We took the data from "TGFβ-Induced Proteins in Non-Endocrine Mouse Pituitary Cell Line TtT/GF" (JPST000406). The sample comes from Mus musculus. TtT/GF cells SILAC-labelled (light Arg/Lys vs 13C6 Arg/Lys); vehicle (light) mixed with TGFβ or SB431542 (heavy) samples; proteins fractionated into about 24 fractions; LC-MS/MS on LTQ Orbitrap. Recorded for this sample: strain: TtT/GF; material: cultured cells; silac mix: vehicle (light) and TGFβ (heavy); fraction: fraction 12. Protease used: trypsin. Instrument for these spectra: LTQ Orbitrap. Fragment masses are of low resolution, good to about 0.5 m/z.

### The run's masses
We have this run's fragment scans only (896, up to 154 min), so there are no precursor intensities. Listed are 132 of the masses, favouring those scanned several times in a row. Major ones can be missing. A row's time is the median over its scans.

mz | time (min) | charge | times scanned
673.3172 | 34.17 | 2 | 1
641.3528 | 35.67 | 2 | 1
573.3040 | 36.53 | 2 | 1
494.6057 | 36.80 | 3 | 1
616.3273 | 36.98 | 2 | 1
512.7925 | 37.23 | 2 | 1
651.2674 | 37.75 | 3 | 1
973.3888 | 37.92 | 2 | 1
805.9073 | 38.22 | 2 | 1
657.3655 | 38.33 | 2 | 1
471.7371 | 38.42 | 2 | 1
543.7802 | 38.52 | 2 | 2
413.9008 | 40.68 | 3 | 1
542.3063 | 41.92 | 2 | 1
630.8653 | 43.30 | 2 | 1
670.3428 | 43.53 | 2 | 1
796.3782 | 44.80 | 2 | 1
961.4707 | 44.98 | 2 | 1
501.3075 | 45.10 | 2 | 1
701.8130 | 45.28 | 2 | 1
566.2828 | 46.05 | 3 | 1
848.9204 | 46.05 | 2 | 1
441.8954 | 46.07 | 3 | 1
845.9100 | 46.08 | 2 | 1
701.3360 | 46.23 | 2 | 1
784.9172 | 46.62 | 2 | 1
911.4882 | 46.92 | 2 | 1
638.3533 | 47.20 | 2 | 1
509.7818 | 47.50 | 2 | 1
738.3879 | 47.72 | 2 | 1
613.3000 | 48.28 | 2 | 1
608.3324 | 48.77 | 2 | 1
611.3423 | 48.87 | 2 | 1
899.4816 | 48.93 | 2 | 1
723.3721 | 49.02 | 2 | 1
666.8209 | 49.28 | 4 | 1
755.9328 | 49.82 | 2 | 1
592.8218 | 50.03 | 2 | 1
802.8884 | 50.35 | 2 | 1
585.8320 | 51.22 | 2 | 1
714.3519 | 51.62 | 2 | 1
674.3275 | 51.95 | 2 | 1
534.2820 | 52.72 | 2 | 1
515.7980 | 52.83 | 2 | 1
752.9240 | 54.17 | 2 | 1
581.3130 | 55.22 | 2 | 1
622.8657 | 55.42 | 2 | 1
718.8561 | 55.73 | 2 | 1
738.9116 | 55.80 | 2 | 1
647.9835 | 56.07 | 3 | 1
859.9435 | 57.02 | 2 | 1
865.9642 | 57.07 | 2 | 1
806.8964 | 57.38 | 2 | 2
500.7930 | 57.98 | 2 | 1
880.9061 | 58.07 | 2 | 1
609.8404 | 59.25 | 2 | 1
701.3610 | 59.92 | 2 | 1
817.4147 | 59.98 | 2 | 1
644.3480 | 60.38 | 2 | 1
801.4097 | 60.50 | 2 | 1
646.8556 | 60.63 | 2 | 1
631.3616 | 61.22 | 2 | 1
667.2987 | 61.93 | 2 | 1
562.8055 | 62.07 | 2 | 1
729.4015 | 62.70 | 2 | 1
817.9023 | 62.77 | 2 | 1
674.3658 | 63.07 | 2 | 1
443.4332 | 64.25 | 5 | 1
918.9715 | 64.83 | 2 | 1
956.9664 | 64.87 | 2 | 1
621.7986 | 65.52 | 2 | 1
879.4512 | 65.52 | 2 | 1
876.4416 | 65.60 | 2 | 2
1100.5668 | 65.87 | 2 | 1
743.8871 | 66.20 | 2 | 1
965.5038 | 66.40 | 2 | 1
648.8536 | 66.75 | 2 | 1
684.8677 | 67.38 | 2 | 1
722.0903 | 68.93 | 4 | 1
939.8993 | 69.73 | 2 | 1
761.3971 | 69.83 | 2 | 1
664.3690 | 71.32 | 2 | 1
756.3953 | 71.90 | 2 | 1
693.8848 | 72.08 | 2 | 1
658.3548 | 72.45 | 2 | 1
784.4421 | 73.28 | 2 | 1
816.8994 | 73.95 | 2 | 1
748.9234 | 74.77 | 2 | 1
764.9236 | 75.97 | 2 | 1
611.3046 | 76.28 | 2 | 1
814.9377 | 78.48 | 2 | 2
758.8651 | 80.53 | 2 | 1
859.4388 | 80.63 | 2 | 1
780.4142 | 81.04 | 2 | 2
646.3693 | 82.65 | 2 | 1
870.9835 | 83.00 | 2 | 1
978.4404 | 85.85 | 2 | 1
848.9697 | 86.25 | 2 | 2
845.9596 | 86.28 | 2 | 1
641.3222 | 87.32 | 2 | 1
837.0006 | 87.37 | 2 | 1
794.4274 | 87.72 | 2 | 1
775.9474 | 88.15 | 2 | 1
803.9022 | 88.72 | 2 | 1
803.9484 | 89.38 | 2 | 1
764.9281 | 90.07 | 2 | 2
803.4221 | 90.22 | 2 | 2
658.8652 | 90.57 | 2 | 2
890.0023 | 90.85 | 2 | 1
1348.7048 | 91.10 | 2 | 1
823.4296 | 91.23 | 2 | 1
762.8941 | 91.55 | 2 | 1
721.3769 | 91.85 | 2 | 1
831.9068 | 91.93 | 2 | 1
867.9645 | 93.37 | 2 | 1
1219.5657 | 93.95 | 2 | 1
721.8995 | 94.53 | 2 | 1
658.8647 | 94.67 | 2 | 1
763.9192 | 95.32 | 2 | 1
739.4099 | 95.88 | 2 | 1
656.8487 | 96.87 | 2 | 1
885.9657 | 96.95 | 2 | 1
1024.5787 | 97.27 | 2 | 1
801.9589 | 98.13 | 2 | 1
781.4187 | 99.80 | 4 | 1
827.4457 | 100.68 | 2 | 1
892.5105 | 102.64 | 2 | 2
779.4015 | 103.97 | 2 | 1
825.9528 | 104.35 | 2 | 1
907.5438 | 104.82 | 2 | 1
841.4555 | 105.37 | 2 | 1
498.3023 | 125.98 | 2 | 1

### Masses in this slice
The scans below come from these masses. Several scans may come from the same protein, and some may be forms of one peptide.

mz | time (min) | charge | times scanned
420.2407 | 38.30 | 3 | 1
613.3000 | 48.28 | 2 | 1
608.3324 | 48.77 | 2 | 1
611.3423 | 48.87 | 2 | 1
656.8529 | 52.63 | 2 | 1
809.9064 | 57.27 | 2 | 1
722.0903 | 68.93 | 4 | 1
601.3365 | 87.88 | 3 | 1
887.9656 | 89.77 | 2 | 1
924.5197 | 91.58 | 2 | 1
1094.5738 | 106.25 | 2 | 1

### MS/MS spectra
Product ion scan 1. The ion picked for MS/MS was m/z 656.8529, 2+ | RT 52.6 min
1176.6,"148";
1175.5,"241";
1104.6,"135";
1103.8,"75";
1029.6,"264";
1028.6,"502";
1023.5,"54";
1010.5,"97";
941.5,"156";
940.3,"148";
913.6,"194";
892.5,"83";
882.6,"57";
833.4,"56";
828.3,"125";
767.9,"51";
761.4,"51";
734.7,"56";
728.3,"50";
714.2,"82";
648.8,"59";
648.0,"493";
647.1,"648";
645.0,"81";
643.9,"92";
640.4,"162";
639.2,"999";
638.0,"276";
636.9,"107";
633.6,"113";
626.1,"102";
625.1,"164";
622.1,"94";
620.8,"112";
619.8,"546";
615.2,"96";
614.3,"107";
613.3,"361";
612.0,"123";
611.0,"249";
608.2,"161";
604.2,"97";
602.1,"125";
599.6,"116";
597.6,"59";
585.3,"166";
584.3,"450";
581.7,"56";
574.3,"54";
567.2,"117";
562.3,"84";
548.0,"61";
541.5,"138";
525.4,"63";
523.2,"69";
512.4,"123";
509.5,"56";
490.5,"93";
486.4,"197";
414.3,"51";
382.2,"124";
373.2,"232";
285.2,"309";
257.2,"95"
Matches:
- HFDSQVIIYGK(+6)	99%
Source protein: Phosphatidylinositol-3-phosphatase SAC1 (Sacm1l, Q9EP69)
Peaks accounted for:
| m/z | ion |
|---|---|
| 257.2 | a2 |
| 285.2 | b2 |
| 373.2 | y3 |
| 382.2 | b3-H2O |
| 486.4 | y4 |
| 714.2 | b6 |
| 913.6 | y8 |
| 1028.6 | y9 |
| 1029.6 | y9+i |
| 1103.8 | b9 |
| 1175.5 | y10 |
| 1176.6 | y10+i |

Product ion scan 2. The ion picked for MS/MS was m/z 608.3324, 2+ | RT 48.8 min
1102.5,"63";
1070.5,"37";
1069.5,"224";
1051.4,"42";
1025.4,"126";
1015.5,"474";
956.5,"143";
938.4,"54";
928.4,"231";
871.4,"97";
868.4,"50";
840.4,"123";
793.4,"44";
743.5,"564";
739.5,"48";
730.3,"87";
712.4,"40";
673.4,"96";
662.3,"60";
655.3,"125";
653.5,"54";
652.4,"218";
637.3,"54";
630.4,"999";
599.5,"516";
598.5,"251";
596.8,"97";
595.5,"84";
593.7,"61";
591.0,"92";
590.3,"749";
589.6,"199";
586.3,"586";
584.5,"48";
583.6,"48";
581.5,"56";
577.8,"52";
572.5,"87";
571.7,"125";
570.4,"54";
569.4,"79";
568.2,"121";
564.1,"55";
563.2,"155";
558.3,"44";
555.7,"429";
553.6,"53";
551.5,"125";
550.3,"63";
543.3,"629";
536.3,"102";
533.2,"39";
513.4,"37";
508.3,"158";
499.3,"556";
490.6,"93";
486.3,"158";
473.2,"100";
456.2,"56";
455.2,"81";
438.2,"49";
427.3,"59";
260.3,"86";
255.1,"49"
Matches:
- LSSGQISGPEIK	99%
Source protein: AHNAK nucleoprotein (Ahnak, E9Q616)
Peaks accounted for:
| m/z | ion |
|---|---|
| 260.3 | y2 |
| 455.2 | b5-H2O |
| 473.2 | b5 |
| 486.3 | y4 |
| 499.3 | y10-H2O²⁺ |
| 508.3 | y10²⁺ |
| 543.3 | y5 |
| 558.3 | a6 |
| 568.2 | b6-H2O |
| 586.3 | b6 |
| 599.5 | parent-H2O²⁺ |
| 630.4 | y6 |
| 655.3 | b7-H2O |
| 673.4 | b7 |
| 712.4 | b8-H2O |
| 730.3 | b8 |
| 743.5 | y7 |
| 871.4 | y8 |
| 928.4 | y9 |
| 938.4 | b10-H2O |
| 956.5 | b10 |
| 1015.5 | y10 |
| 1069.5 | b11 |
| 1070.5 | b11+i |
| 1102.5 | y11 |

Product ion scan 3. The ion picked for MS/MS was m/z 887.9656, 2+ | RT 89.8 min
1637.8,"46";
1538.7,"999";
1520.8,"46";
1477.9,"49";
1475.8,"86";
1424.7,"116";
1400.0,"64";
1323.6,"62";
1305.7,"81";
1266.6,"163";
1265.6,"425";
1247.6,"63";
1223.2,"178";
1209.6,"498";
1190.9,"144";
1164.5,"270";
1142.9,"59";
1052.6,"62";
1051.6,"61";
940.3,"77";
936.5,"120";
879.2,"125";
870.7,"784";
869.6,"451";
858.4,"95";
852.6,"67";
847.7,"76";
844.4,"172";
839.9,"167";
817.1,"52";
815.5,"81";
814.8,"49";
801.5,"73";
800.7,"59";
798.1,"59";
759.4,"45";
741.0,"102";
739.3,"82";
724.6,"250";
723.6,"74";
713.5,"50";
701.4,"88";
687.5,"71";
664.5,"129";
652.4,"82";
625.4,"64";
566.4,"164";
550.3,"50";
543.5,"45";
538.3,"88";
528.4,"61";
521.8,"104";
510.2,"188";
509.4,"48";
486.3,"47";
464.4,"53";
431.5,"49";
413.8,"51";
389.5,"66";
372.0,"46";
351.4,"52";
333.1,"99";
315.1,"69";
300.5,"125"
Matches:
- HVNTNPLC(cam)DLTPIFK(+6)	99%
Source protein: Nuclear pore complex protein Nup50 (Nup50, Q9JIH2)
Peaks accounted for:
| m/z | ion |
|---|---|
| 333.1 | b3-H2O |
| 510.2 | y4 |
| 538.3 | a5 |
| 566.4 | b5 |
| 724.6 | y6 |
| 759.4 | b7-NH3 |
| 879.2 | parent-H2O²⁺ |
| 936.5 | b8 |
| 1051.6 | b9 |
| 1164.5 | b10 |
| 1209.6 | y10 |
| 1247.6 | b11-H2O |
| 1265.6 | b11 |
| 1266.6 | b11+i |
| 1305.7 | y11-H2O |
| 1323.6 | y11 |
| 1424.7 | y12 |
| 1475.8 | b13 |
| 1520.8 | y13-H2O |
| 1538.7 | y13 |
| 1637.8 | y14 |

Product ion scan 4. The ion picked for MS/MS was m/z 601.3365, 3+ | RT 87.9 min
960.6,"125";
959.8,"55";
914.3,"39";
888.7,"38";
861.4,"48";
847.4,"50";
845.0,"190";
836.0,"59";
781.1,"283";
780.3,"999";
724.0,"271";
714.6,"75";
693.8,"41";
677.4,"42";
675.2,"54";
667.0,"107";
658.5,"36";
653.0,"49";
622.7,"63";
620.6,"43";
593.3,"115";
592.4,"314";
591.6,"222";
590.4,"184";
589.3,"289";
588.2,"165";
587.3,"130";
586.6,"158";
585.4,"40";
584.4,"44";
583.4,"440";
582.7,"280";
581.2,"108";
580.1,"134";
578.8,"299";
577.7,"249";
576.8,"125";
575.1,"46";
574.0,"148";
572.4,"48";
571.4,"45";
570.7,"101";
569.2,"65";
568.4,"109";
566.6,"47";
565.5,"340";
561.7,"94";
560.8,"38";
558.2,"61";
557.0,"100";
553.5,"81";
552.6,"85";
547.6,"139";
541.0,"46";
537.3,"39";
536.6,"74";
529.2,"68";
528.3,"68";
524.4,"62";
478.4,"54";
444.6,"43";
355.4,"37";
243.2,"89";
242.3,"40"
Matches:
- IEINFPAEYPFK(+6)PPK(+6)	95%
Source protein: Ubiquitin-conjugating enzyme E2 L3 (Ube2l3, P68037)
Peaks accounted for:
| m/z | ion |
|---|---|
| 243.2 | b2 |
| 578.8 | b10-H2O²⁺ |
| 588.2 | b10²⁺ |
| 589.3 | a5 |
| 667.0 | y11²⁺ |
| 724.0 | y12²⁺ |
| 780.3 | y13²⁺ |
| 845.0 | y14²⁺ |
| 888.7 | y7 |

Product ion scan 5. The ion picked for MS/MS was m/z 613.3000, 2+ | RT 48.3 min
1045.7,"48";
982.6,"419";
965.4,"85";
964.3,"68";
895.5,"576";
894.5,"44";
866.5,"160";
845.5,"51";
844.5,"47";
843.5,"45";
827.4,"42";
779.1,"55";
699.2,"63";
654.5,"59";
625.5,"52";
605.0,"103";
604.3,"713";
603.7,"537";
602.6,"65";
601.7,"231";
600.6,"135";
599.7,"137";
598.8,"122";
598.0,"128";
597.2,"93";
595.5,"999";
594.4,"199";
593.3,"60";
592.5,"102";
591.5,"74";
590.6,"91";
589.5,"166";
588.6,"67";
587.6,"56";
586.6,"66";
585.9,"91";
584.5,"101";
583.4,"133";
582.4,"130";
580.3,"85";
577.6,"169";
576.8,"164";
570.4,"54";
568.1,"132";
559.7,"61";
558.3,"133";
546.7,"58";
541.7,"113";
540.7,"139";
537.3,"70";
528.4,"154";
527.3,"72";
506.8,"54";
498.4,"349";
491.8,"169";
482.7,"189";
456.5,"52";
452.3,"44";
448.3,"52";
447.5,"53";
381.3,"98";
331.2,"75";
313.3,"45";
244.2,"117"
Matches:
- DQSPSQMASLR(+6)	99%
Source protein: Heme oxygenase 1 (Hmox1, P14901)
Peaks accounted for:
| m/z | ion |
|---|---|
| 244.2 | b2 |
| 313.3 | b3-H2O |
| 331.2 | b3 |
| 381.3 | y3 |
| 452.3 | y4 |
| 491.8 | y9²⁺ |
| 583.4 | y5 |
| 604.3 | parent-H2O²⁺ |
| 827.4 | b8-H2O |
| 845.5 | b8 |
| 895.5 | y8 |
| 965.4 | y9-NH3 |
| 982.6 | y9 |
| 1045.7 | b10 |

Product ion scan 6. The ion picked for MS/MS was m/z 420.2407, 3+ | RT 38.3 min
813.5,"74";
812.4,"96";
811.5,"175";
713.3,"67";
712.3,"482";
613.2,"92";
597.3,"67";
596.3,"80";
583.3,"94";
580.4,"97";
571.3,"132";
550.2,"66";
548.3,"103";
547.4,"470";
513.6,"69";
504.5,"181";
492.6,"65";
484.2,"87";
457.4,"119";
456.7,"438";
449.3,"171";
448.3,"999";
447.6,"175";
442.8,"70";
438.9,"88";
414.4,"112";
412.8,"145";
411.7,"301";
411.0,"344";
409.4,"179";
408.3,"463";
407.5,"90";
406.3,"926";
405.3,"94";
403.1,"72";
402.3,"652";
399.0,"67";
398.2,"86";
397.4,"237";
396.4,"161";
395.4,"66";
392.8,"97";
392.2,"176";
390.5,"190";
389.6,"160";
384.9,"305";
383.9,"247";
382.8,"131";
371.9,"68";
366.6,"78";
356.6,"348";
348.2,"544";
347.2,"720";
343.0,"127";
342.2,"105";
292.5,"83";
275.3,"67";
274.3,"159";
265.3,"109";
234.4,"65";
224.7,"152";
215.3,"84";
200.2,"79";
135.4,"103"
Matches:
- VK(+6)GEYEVTPPK(+6)	99%
Source protein: AHNAK nucleoprotein (Ahnak, E9Q616)
Peaks accounted for:
| m/z | ion |
|---|---|
| 224.7 | y4²⁺ |
| 234.4 | b2 |
| 274.3 | y5²⁺ |
| 292.5 | b5²⁺ |
| 347.2 | y3 |
| 356.6 | b6²⁺ |
| 397.4 | b7-H2O²⁺ |
| 402.3 | b4-H2O |
| 406.3 | b7²⁺ |
| 414.4 | parent-H2O³⁺ |
| 448.3 | y4 |
| 449.3 | y4+i |
| 456.7 | b8²⁺ |
| 513.6 | y9²⁺ |
| 547.4 | y5 |
| 548.3 | y5+i |
| 580.4 | y10²⁺ |
| 583.3 | b5 |
| 712.3 | b6 |
| 713.3 | b6+i |
| 811.5 | b7 |
| 812.4 | b7+i |

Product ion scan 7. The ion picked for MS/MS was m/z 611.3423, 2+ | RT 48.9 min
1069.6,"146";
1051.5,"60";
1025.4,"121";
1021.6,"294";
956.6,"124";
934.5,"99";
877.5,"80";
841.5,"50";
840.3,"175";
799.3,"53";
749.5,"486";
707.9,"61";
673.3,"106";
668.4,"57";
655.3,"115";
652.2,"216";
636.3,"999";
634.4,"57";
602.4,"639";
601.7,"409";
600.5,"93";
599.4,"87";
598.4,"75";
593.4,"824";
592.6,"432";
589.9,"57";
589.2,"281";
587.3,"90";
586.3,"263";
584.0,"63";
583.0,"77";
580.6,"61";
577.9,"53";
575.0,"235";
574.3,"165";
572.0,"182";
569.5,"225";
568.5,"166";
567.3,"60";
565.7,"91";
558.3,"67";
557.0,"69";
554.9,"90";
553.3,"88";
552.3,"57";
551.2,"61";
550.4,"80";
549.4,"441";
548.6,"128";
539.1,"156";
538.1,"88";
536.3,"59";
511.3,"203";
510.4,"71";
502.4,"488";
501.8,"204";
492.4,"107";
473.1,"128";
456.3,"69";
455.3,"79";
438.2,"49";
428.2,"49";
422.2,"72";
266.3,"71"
Compared with scan 2, this peptide measures about 6.02 Da heavier. Shared peaks include that scan's b6, b7, b10 and b11. Moved by the same mass: scan 2's y2 to 266.3, y4 to 492.4, y5 to 549.4, y6 to 636.3, y7 to 749.5.
Matches:
- LSSGQISGPEIK(+6)	99%
Source protein: AHNAK nucleoprotein (Ahnak, E9Q616)
Peaks accounted for:
| m/z | ion |
|---|---|
| 266.3 | y2 |
| 455.3 | b5-H2O |
| 492.4 | y4 |
| 502.4 | y10-H2O²⁺ |
| 511.3 | y10²⁺ |
| 549.4 | y5 |
| 550.4 | y5+i |
| 554.9 | y11²⁺ |
| 558.3 | a6 |
| 586.3 | b6 |
| 587.3 | b6+i |
| 602.4 | parent-H2O²⁺ |
| 636.3 | y6 |
| 673.3 | b7 |
| 749.5 | y7 |
| 877.5 | y8 |
| 934.5 | y9 |
| 956.6 | b10 |
| 1021.6 | y10 |
| 1051.5 | b11-H2O |
| 1069.6 | b11 |

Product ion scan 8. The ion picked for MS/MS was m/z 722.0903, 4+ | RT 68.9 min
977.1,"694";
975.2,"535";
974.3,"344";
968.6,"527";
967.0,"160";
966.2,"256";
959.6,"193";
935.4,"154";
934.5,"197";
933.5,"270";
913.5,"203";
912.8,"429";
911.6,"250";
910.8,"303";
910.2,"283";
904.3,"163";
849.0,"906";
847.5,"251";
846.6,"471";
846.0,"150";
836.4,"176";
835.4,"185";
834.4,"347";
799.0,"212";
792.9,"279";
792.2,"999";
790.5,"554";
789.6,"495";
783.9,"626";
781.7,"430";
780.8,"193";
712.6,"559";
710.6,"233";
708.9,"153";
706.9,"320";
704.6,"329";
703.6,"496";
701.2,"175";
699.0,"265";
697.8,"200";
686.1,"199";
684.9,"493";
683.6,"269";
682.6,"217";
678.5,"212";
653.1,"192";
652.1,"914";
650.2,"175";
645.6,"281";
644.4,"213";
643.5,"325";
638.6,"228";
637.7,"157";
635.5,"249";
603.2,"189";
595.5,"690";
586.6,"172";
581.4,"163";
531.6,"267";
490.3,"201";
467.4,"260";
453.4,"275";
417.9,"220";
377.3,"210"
Matches:
- IHQIGPGMVQQIQSVC(cam)MEC(cam)QGHGER(+6)	90%
Source protein: DnaJ homolog subfamily A member 1 (Dnaja1, P63037)
Peaks accounted for:
| m/z | ion |
|---|---|
| 417.9 | b8²⁺ |
| 467.4 | b9²⁺ |
| 531.6 | b10²⁺ |
| 595.5 | b11²⁺ |
| 635.5 | y10²⁺ |
| 652.1 | b12²⁺ |
| 684.9 | y17³⁺ or y11²⁺ |
| 792.2 | y13²⁺ |
| 834.4 | b8 |
| 835.4 | b8+i |
| 849.0 | y14²⁺ |
| 912.8 | y15²⁺ |
| 933.5 | b9 |
| 934.5 | b9+i |
| 977.1 | y16²⁺ |

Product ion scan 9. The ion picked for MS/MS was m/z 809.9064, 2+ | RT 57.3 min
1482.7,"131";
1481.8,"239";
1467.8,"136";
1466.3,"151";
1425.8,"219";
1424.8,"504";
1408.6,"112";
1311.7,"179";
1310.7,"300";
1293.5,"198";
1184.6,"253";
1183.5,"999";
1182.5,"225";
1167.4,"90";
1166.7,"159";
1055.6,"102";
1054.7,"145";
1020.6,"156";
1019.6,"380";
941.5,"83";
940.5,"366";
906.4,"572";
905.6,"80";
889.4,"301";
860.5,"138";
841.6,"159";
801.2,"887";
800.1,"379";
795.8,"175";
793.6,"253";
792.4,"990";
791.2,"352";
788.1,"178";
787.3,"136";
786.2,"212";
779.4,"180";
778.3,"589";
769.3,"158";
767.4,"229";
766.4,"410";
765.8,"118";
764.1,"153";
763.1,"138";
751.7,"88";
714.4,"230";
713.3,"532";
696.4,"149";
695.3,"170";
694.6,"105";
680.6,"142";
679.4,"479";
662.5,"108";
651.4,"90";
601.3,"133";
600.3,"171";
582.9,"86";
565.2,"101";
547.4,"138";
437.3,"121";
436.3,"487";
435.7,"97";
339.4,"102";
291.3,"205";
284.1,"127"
Matches:
- HGNQYIQVNEPWK(+6)	99%
Source protein: Methionine--tRNA ligase, cytoplasmic (Mars1, Q68FL6)
Peaks accounted for:
| m/z | ion |
|---|---|
| 339.4 | y2 |
| 436.3 | y3 |
| 565.2 | y4 |
| 600.3 | b5 |
| 679.4 | y5 |
| 695.3 | b6-H2O |
| 713.3 | b6 |
| 714.4 | b6+i |
| 778.3 | y6 |
| 779.4 | y6+i |
| 801.2 | parent-H2O²⁺ |
| 906.4 | y7 |
| 940.5 | b8 |
| 941.5 | b8+i |
| 1019.6 | y8 |
| 1020.6 | y8+i |
| 1182.5 | y9 |
| 1183.5 | b10 |
| 1184.6 | b10+i |
| 1310.7 | y10 |
| 1311.7 | y10+i |
| 1424.8 | y11 |
| 1425.8 | y11+i |
| 1481.8 | y12 |
| 1482.7 | y12+i |

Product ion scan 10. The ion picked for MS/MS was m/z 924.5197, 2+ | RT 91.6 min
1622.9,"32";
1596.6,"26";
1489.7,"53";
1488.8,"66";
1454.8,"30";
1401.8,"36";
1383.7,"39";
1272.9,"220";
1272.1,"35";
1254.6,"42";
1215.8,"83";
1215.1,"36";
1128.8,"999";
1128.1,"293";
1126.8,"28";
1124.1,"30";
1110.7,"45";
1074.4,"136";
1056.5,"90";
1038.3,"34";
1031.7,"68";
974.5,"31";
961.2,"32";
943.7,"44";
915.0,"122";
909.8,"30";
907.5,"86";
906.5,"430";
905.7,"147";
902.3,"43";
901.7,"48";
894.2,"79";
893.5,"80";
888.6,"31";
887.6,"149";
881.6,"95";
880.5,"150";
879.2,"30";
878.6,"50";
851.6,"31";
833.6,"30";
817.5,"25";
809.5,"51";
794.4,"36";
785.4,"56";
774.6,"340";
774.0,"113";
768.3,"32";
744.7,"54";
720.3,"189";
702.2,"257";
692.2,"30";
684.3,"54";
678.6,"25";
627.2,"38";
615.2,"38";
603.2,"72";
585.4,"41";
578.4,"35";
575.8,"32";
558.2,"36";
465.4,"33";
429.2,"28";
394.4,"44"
Matches:
- LFVSEGSPGSLPVLAAAAR(+6)	99%
Source protein: Methionine--tRNA ligase, cytoplasmic (Mars1, Q68FL6)
Peaks accounted for:
| m/z | ion |
|---|---|
| 394.4 | y4 |
| 429.2 | b4-H2O |
| 465.4 | y5 |
| 558.2 | b5-H2O |
| 578.4 | y6 |
| 720.3 | b7 |
| 774.6 | y8 |
| 817.5 | b8 |
| 887.6 | y9 |
| 888.6 | y9+i |
| 974.5 | y10 |
| 1031.7 | y11 |
| 1056.5 | b11-H2O |
| 1074.4 | b11 |
| 1110.7 | y12-H2O |
| 1128.8 | y12 |
| 1215.8 | y13 |
| 1254.6 | y14-H2O |
| 1272.9 | y14 |
| 1401.8 | y15 |
| 1454.8 | b15 |
| 1488.8 | y16 |
| 1489.7 | y16+i |

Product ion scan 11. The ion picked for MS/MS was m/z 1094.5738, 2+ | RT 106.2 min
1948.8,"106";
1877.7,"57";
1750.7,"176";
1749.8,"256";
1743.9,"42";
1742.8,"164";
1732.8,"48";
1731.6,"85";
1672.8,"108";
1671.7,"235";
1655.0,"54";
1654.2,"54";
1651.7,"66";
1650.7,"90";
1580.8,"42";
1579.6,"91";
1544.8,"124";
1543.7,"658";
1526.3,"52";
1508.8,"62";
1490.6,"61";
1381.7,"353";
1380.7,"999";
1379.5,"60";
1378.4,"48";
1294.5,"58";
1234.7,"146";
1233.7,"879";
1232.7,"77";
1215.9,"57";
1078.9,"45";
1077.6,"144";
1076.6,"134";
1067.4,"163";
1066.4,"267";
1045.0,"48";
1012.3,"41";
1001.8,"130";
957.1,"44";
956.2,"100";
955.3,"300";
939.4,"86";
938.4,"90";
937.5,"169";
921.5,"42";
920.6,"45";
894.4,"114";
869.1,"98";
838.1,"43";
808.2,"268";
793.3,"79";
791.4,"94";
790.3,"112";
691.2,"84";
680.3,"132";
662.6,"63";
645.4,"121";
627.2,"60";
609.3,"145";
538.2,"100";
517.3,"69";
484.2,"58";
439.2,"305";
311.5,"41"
Matches:
- VSQMAQYFEPLTLAAVGAASK(+6)	99%
Source protein: Talin-1 (Tln1, P26039)
Peaks accounted for:
| m/z | ion |
|---|---|
| 439.2 | y5 |
| 517.3 | b5 |
| 538.2 | y6 |
| 609.3 | y7 |
| 627.2 | b6-H2O |
| 645.4 | b6 |
| 680.3 | y8 |
| 691.2 | y14²⁺ |
| 790.3 | b7-H2O |
| 793.3 | y9 |
| 808.2 | b7 |
| 894.4 | y10 |
| 937.5 | y18²⁺ or b8-H2O |
| 955.3 | b8 |
| 956.2 | b8+i |
| 1001.8 | y19²⁺ |
| 1045.0 | y20²⁺ |
| 1066.4 | b9-H2O |
| 1233.7 | y13 |
| 1234.7 | y13+i |
| 1294.5 | b11 |
| 1380.7 | y14 |
| 1381.7 | y14+i |
| 1490.6 | b13-H2O |
| 1508.8 | b13 |
| 1543.7 | y15 |
| 1544.8 | y15+i |
| 1579.6 | b14 |
| 1580.8 | b14+i |
| 1650.7 | b15 |
| 1651.7 | b15+i |
| 1671.7 | y16 |
| 1672.8 | y16+i |
| 1732.8 | b16-NH3 |
| 1742.8 | y17 |
| 1743.9 | y17+i |
| 1749.8 | b16 |
| 1750.7 | b16+i |
| 1948.8 | b19 |

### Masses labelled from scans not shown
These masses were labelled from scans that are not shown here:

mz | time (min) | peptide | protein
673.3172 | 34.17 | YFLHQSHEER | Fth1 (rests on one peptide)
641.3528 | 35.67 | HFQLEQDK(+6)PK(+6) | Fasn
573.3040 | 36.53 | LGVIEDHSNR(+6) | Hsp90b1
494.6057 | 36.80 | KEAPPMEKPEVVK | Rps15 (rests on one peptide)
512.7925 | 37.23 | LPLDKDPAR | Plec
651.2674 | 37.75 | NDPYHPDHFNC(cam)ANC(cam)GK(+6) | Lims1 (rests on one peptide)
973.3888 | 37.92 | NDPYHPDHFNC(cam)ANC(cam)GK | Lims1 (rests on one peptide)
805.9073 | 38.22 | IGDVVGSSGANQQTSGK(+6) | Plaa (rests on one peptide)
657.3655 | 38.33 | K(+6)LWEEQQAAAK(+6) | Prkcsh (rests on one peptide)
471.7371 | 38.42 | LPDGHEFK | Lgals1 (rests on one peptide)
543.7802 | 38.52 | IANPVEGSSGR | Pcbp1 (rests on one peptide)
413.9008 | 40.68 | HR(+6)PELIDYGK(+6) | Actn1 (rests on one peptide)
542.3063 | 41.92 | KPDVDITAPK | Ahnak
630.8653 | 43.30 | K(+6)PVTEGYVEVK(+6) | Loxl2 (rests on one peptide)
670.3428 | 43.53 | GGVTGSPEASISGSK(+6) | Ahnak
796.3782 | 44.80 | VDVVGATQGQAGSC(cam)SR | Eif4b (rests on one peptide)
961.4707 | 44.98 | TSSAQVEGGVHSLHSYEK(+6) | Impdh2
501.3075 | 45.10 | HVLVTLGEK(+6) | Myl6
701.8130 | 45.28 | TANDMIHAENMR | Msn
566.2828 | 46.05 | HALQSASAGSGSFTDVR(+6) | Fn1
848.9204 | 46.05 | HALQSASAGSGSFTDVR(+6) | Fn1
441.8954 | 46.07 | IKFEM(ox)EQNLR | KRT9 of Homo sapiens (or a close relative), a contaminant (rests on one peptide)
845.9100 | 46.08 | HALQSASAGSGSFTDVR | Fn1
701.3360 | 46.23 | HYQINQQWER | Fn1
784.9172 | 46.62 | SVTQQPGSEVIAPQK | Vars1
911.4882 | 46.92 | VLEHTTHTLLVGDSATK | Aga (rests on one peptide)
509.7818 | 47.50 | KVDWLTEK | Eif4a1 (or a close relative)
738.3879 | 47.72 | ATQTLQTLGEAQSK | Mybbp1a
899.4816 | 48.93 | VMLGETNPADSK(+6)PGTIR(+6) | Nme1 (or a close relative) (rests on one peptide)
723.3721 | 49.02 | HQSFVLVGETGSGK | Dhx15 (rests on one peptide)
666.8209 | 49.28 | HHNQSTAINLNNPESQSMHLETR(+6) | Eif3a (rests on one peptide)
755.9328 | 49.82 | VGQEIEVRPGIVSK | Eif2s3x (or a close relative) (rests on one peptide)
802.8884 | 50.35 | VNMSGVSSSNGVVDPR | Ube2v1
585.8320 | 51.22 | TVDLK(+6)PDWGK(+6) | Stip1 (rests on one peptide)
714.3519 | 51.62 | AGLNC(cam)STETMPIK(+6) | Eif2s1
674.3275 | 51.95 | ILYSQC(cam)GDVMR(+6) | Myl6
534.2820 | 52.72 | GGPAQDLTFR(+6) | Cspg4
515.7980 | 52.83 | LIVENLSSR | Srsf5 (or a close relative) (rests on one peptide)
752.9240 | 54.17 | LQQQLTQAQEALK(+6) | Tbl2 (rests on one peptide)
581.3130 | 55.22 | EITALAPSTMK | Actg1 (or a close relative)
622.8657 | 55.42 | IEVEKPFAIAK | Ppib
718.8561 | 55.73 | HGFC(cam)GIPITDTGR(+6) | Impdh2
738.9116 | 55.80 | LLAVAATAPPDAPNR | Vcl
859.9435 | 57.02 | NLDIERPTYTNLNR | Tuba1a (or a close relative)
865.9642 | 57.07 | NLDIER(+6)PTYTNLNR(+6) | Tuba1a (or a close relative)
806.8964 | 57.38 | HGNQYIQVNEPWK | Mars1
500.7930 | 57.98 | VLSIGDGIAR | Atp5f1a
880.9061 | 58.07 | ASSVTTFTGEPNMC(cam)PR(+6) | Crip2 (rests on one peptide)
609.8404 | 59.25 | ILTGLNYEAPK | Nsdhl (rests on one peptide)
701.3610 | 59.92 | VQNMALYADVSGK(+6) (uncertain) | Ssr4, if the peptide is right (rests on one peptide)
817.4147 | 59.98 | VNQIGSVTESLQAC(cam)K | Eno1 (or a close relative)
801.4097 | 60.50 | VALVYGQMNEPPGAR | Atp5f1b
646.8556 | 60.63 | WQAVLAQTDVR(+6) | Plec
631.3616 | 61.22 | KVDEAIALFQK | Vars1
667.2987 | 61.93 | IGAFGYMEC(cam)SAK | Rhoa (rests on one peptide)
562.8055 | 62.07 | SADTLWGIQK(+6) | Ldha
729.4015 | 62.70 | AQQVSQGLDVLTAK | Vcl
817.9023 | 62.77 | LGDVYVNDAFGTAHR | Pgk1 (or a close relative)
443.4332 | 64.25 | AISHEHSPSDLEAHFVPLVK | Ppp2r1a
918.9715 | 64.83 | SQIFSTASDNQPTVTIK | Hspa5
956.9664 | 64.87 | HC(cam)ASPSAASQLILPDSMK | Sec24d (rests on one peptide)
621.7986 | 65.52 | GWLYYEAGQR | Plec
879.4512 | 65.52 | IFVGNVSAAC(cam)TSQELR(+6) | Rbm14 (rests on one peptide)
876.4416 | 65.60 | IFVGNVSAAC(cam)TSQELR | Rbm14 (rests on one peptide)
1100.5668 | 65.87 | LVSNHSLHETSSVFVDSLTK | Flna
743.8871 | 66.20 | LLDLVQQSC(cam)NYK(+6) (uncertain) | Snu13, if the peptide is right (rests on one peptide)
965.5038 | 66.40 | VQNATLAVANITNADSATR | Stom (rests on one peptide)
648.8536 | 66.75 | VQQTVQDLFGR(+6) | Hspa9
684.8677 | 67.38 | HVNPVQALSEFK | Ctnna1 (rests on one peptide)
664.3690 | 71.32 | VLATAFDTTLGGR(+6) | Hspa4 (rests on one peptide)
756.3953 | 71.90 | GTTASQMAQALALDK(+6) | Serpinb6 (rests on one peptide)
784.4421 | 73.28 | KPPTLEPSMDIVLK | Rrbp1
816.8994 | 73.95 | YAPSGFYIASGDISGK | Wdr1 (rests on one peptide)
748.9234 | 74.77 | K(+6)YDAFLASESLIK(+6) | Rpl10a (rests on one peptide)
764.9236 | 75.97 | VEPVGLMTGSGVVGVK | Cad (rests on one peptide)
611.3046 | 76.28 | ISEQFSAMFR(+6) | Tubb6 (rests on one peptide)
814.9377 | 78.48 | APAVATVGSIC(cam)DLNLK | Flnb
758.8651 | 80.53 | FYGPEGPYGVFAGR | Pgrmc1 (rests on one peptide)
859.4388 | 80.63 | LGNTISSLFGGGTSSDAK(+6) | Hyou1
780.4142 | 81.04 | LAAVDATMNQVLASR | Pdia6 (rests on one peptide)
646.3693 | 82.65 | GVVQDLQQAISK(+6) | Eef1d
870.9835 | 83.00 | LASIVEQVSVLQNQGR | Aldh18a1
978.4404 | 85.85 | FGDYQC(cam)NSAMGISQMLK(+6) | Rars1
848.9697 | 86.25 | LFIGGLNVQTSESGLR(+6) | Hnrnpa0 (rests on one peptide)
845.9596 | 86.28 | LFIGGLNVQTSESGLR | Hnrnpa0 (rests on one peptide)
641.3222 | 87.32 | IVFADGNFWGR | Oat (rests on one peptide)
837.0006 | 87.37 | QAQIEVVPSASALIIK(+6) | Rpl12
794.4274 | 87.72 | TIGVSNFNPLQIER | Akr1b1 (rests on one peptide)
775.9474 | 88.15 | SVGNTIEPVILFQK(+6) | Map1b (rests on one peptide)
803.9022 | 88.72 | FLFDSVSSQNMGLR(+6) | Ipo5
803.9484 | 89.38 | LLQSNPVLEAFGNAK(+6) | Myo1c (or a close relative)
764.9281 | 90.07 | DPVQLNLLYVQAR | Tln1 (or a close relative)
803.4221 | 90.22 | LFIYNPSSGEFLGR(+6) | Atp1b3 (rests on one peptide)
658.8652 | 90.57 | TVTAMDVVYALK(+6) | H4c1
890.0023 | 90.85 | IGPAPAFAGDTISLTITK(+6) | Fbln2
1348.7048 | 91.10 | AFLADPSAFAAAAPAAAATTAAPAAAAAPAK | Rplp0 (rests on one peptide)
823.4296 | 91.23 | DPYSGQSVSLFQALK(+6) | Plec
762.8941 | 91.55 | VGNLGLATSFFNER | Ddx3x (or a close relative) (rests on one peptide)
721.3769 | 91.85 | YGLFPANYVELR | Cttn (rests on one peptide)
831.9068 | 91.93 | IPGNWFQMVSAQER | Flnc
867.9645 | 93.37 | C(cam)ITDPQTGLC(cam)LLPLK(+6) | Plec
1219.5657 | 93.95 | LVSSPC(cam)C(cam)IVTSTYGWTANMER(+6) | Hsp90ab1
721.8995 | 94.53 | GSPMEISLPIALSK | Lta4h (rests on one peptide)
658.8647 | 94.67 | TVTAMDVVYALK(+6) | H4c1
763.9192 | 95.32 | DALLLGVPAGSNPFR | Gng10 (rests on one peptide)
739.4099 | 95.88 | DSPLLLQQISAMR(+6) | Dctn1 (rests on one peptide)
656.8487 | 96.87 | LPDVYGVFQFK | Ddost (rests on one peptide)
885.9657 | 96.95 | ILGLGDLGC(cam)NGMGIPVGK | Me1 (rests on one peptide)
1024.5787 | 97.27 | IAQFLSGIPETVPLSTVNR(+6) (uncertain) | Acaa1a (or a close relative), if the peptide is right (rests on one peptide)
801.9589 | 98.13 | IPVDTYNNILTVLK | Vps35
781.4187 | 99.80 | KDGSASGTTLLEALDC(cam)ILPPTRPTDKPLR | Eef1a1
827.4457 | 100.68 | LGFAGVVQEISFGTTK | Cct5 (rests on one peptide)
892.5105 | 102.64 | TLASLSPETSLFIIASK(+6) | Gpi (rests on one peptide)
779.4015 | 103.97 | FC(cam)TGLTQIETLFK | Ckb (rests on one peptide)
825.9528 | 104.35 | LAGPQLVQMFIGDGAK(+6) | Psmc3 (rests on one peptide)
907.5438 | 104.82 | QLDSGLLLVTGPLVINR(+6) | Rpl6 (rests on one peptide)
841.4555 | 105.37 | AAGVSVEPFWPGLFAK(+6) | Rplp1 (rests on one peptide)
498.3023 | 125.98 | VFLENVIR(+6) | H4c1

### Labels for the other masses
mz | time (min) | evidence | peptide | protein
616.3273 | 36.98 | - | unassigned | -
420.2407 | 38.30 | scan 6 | VK(+6)GEYEVTPPK(+6) | Ahnak
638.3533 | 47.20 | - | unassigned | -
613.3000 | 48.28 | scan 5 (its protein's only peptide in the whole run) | DQSPSQMASLR(+6) | Hmox1 (rests on one peptide)
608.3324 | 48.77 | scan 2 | LSSGQISGPEIK | Ahnak
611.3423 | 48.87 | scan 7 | LSSGQISGPEIK(+6) | Ahnak
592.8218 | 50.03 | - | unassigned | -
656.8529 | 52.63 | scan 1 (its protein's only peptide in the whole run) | HFDSQVIIYGK(+6) | Sacm1l (rests on one peptide)
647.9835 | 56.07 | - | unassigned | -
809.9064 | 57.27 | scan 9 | HGNQYIQVNEPWK(+6) | Mars1
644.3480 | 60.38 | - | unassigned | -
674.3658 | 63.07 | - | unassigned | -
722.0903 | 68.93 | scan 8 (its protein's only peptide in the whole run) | IHQIGPGMVQQIQSVC(cam)MEC(cam)QGHGER(+6) | Dnaja1 (rests on one peptide)
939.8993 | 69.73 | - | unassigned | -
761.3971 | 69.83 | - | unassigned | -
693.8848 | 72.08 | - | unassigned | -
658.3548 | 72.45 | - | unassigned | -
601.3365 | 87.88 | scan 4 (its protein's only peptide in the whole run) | IEINFPAEYPFK(+6)PPK(+6) | Ube2l3 (rests on one peptide)
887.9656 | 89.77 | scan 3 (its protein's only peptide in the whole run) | HVNTNPLC(cam)DLTPIFK(+6) | Nup50 (rests on one peptide)
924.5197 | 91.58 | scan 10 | LFVSEGSPGSLPVLAAAAR(+6) | Mars1
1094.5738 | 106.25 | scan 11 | VSQMAQYFEPLTLAAVGAASK(+6) | Tln1

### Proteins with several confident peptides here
- Scans 2, 6 and 7: 2 peptides of AHNAK nucleoprotein (Ahnak, E9Q616). These scans cover residues 712-722 and 5286-5297 of its 5656 residues.
- Scans 9 and 10: 2 peptides of Methionine--tRNA ligase, cytoplasmic (Mars1, Q68FL6). These scans cover residues 3-21 and 716-728 of its 902 residues.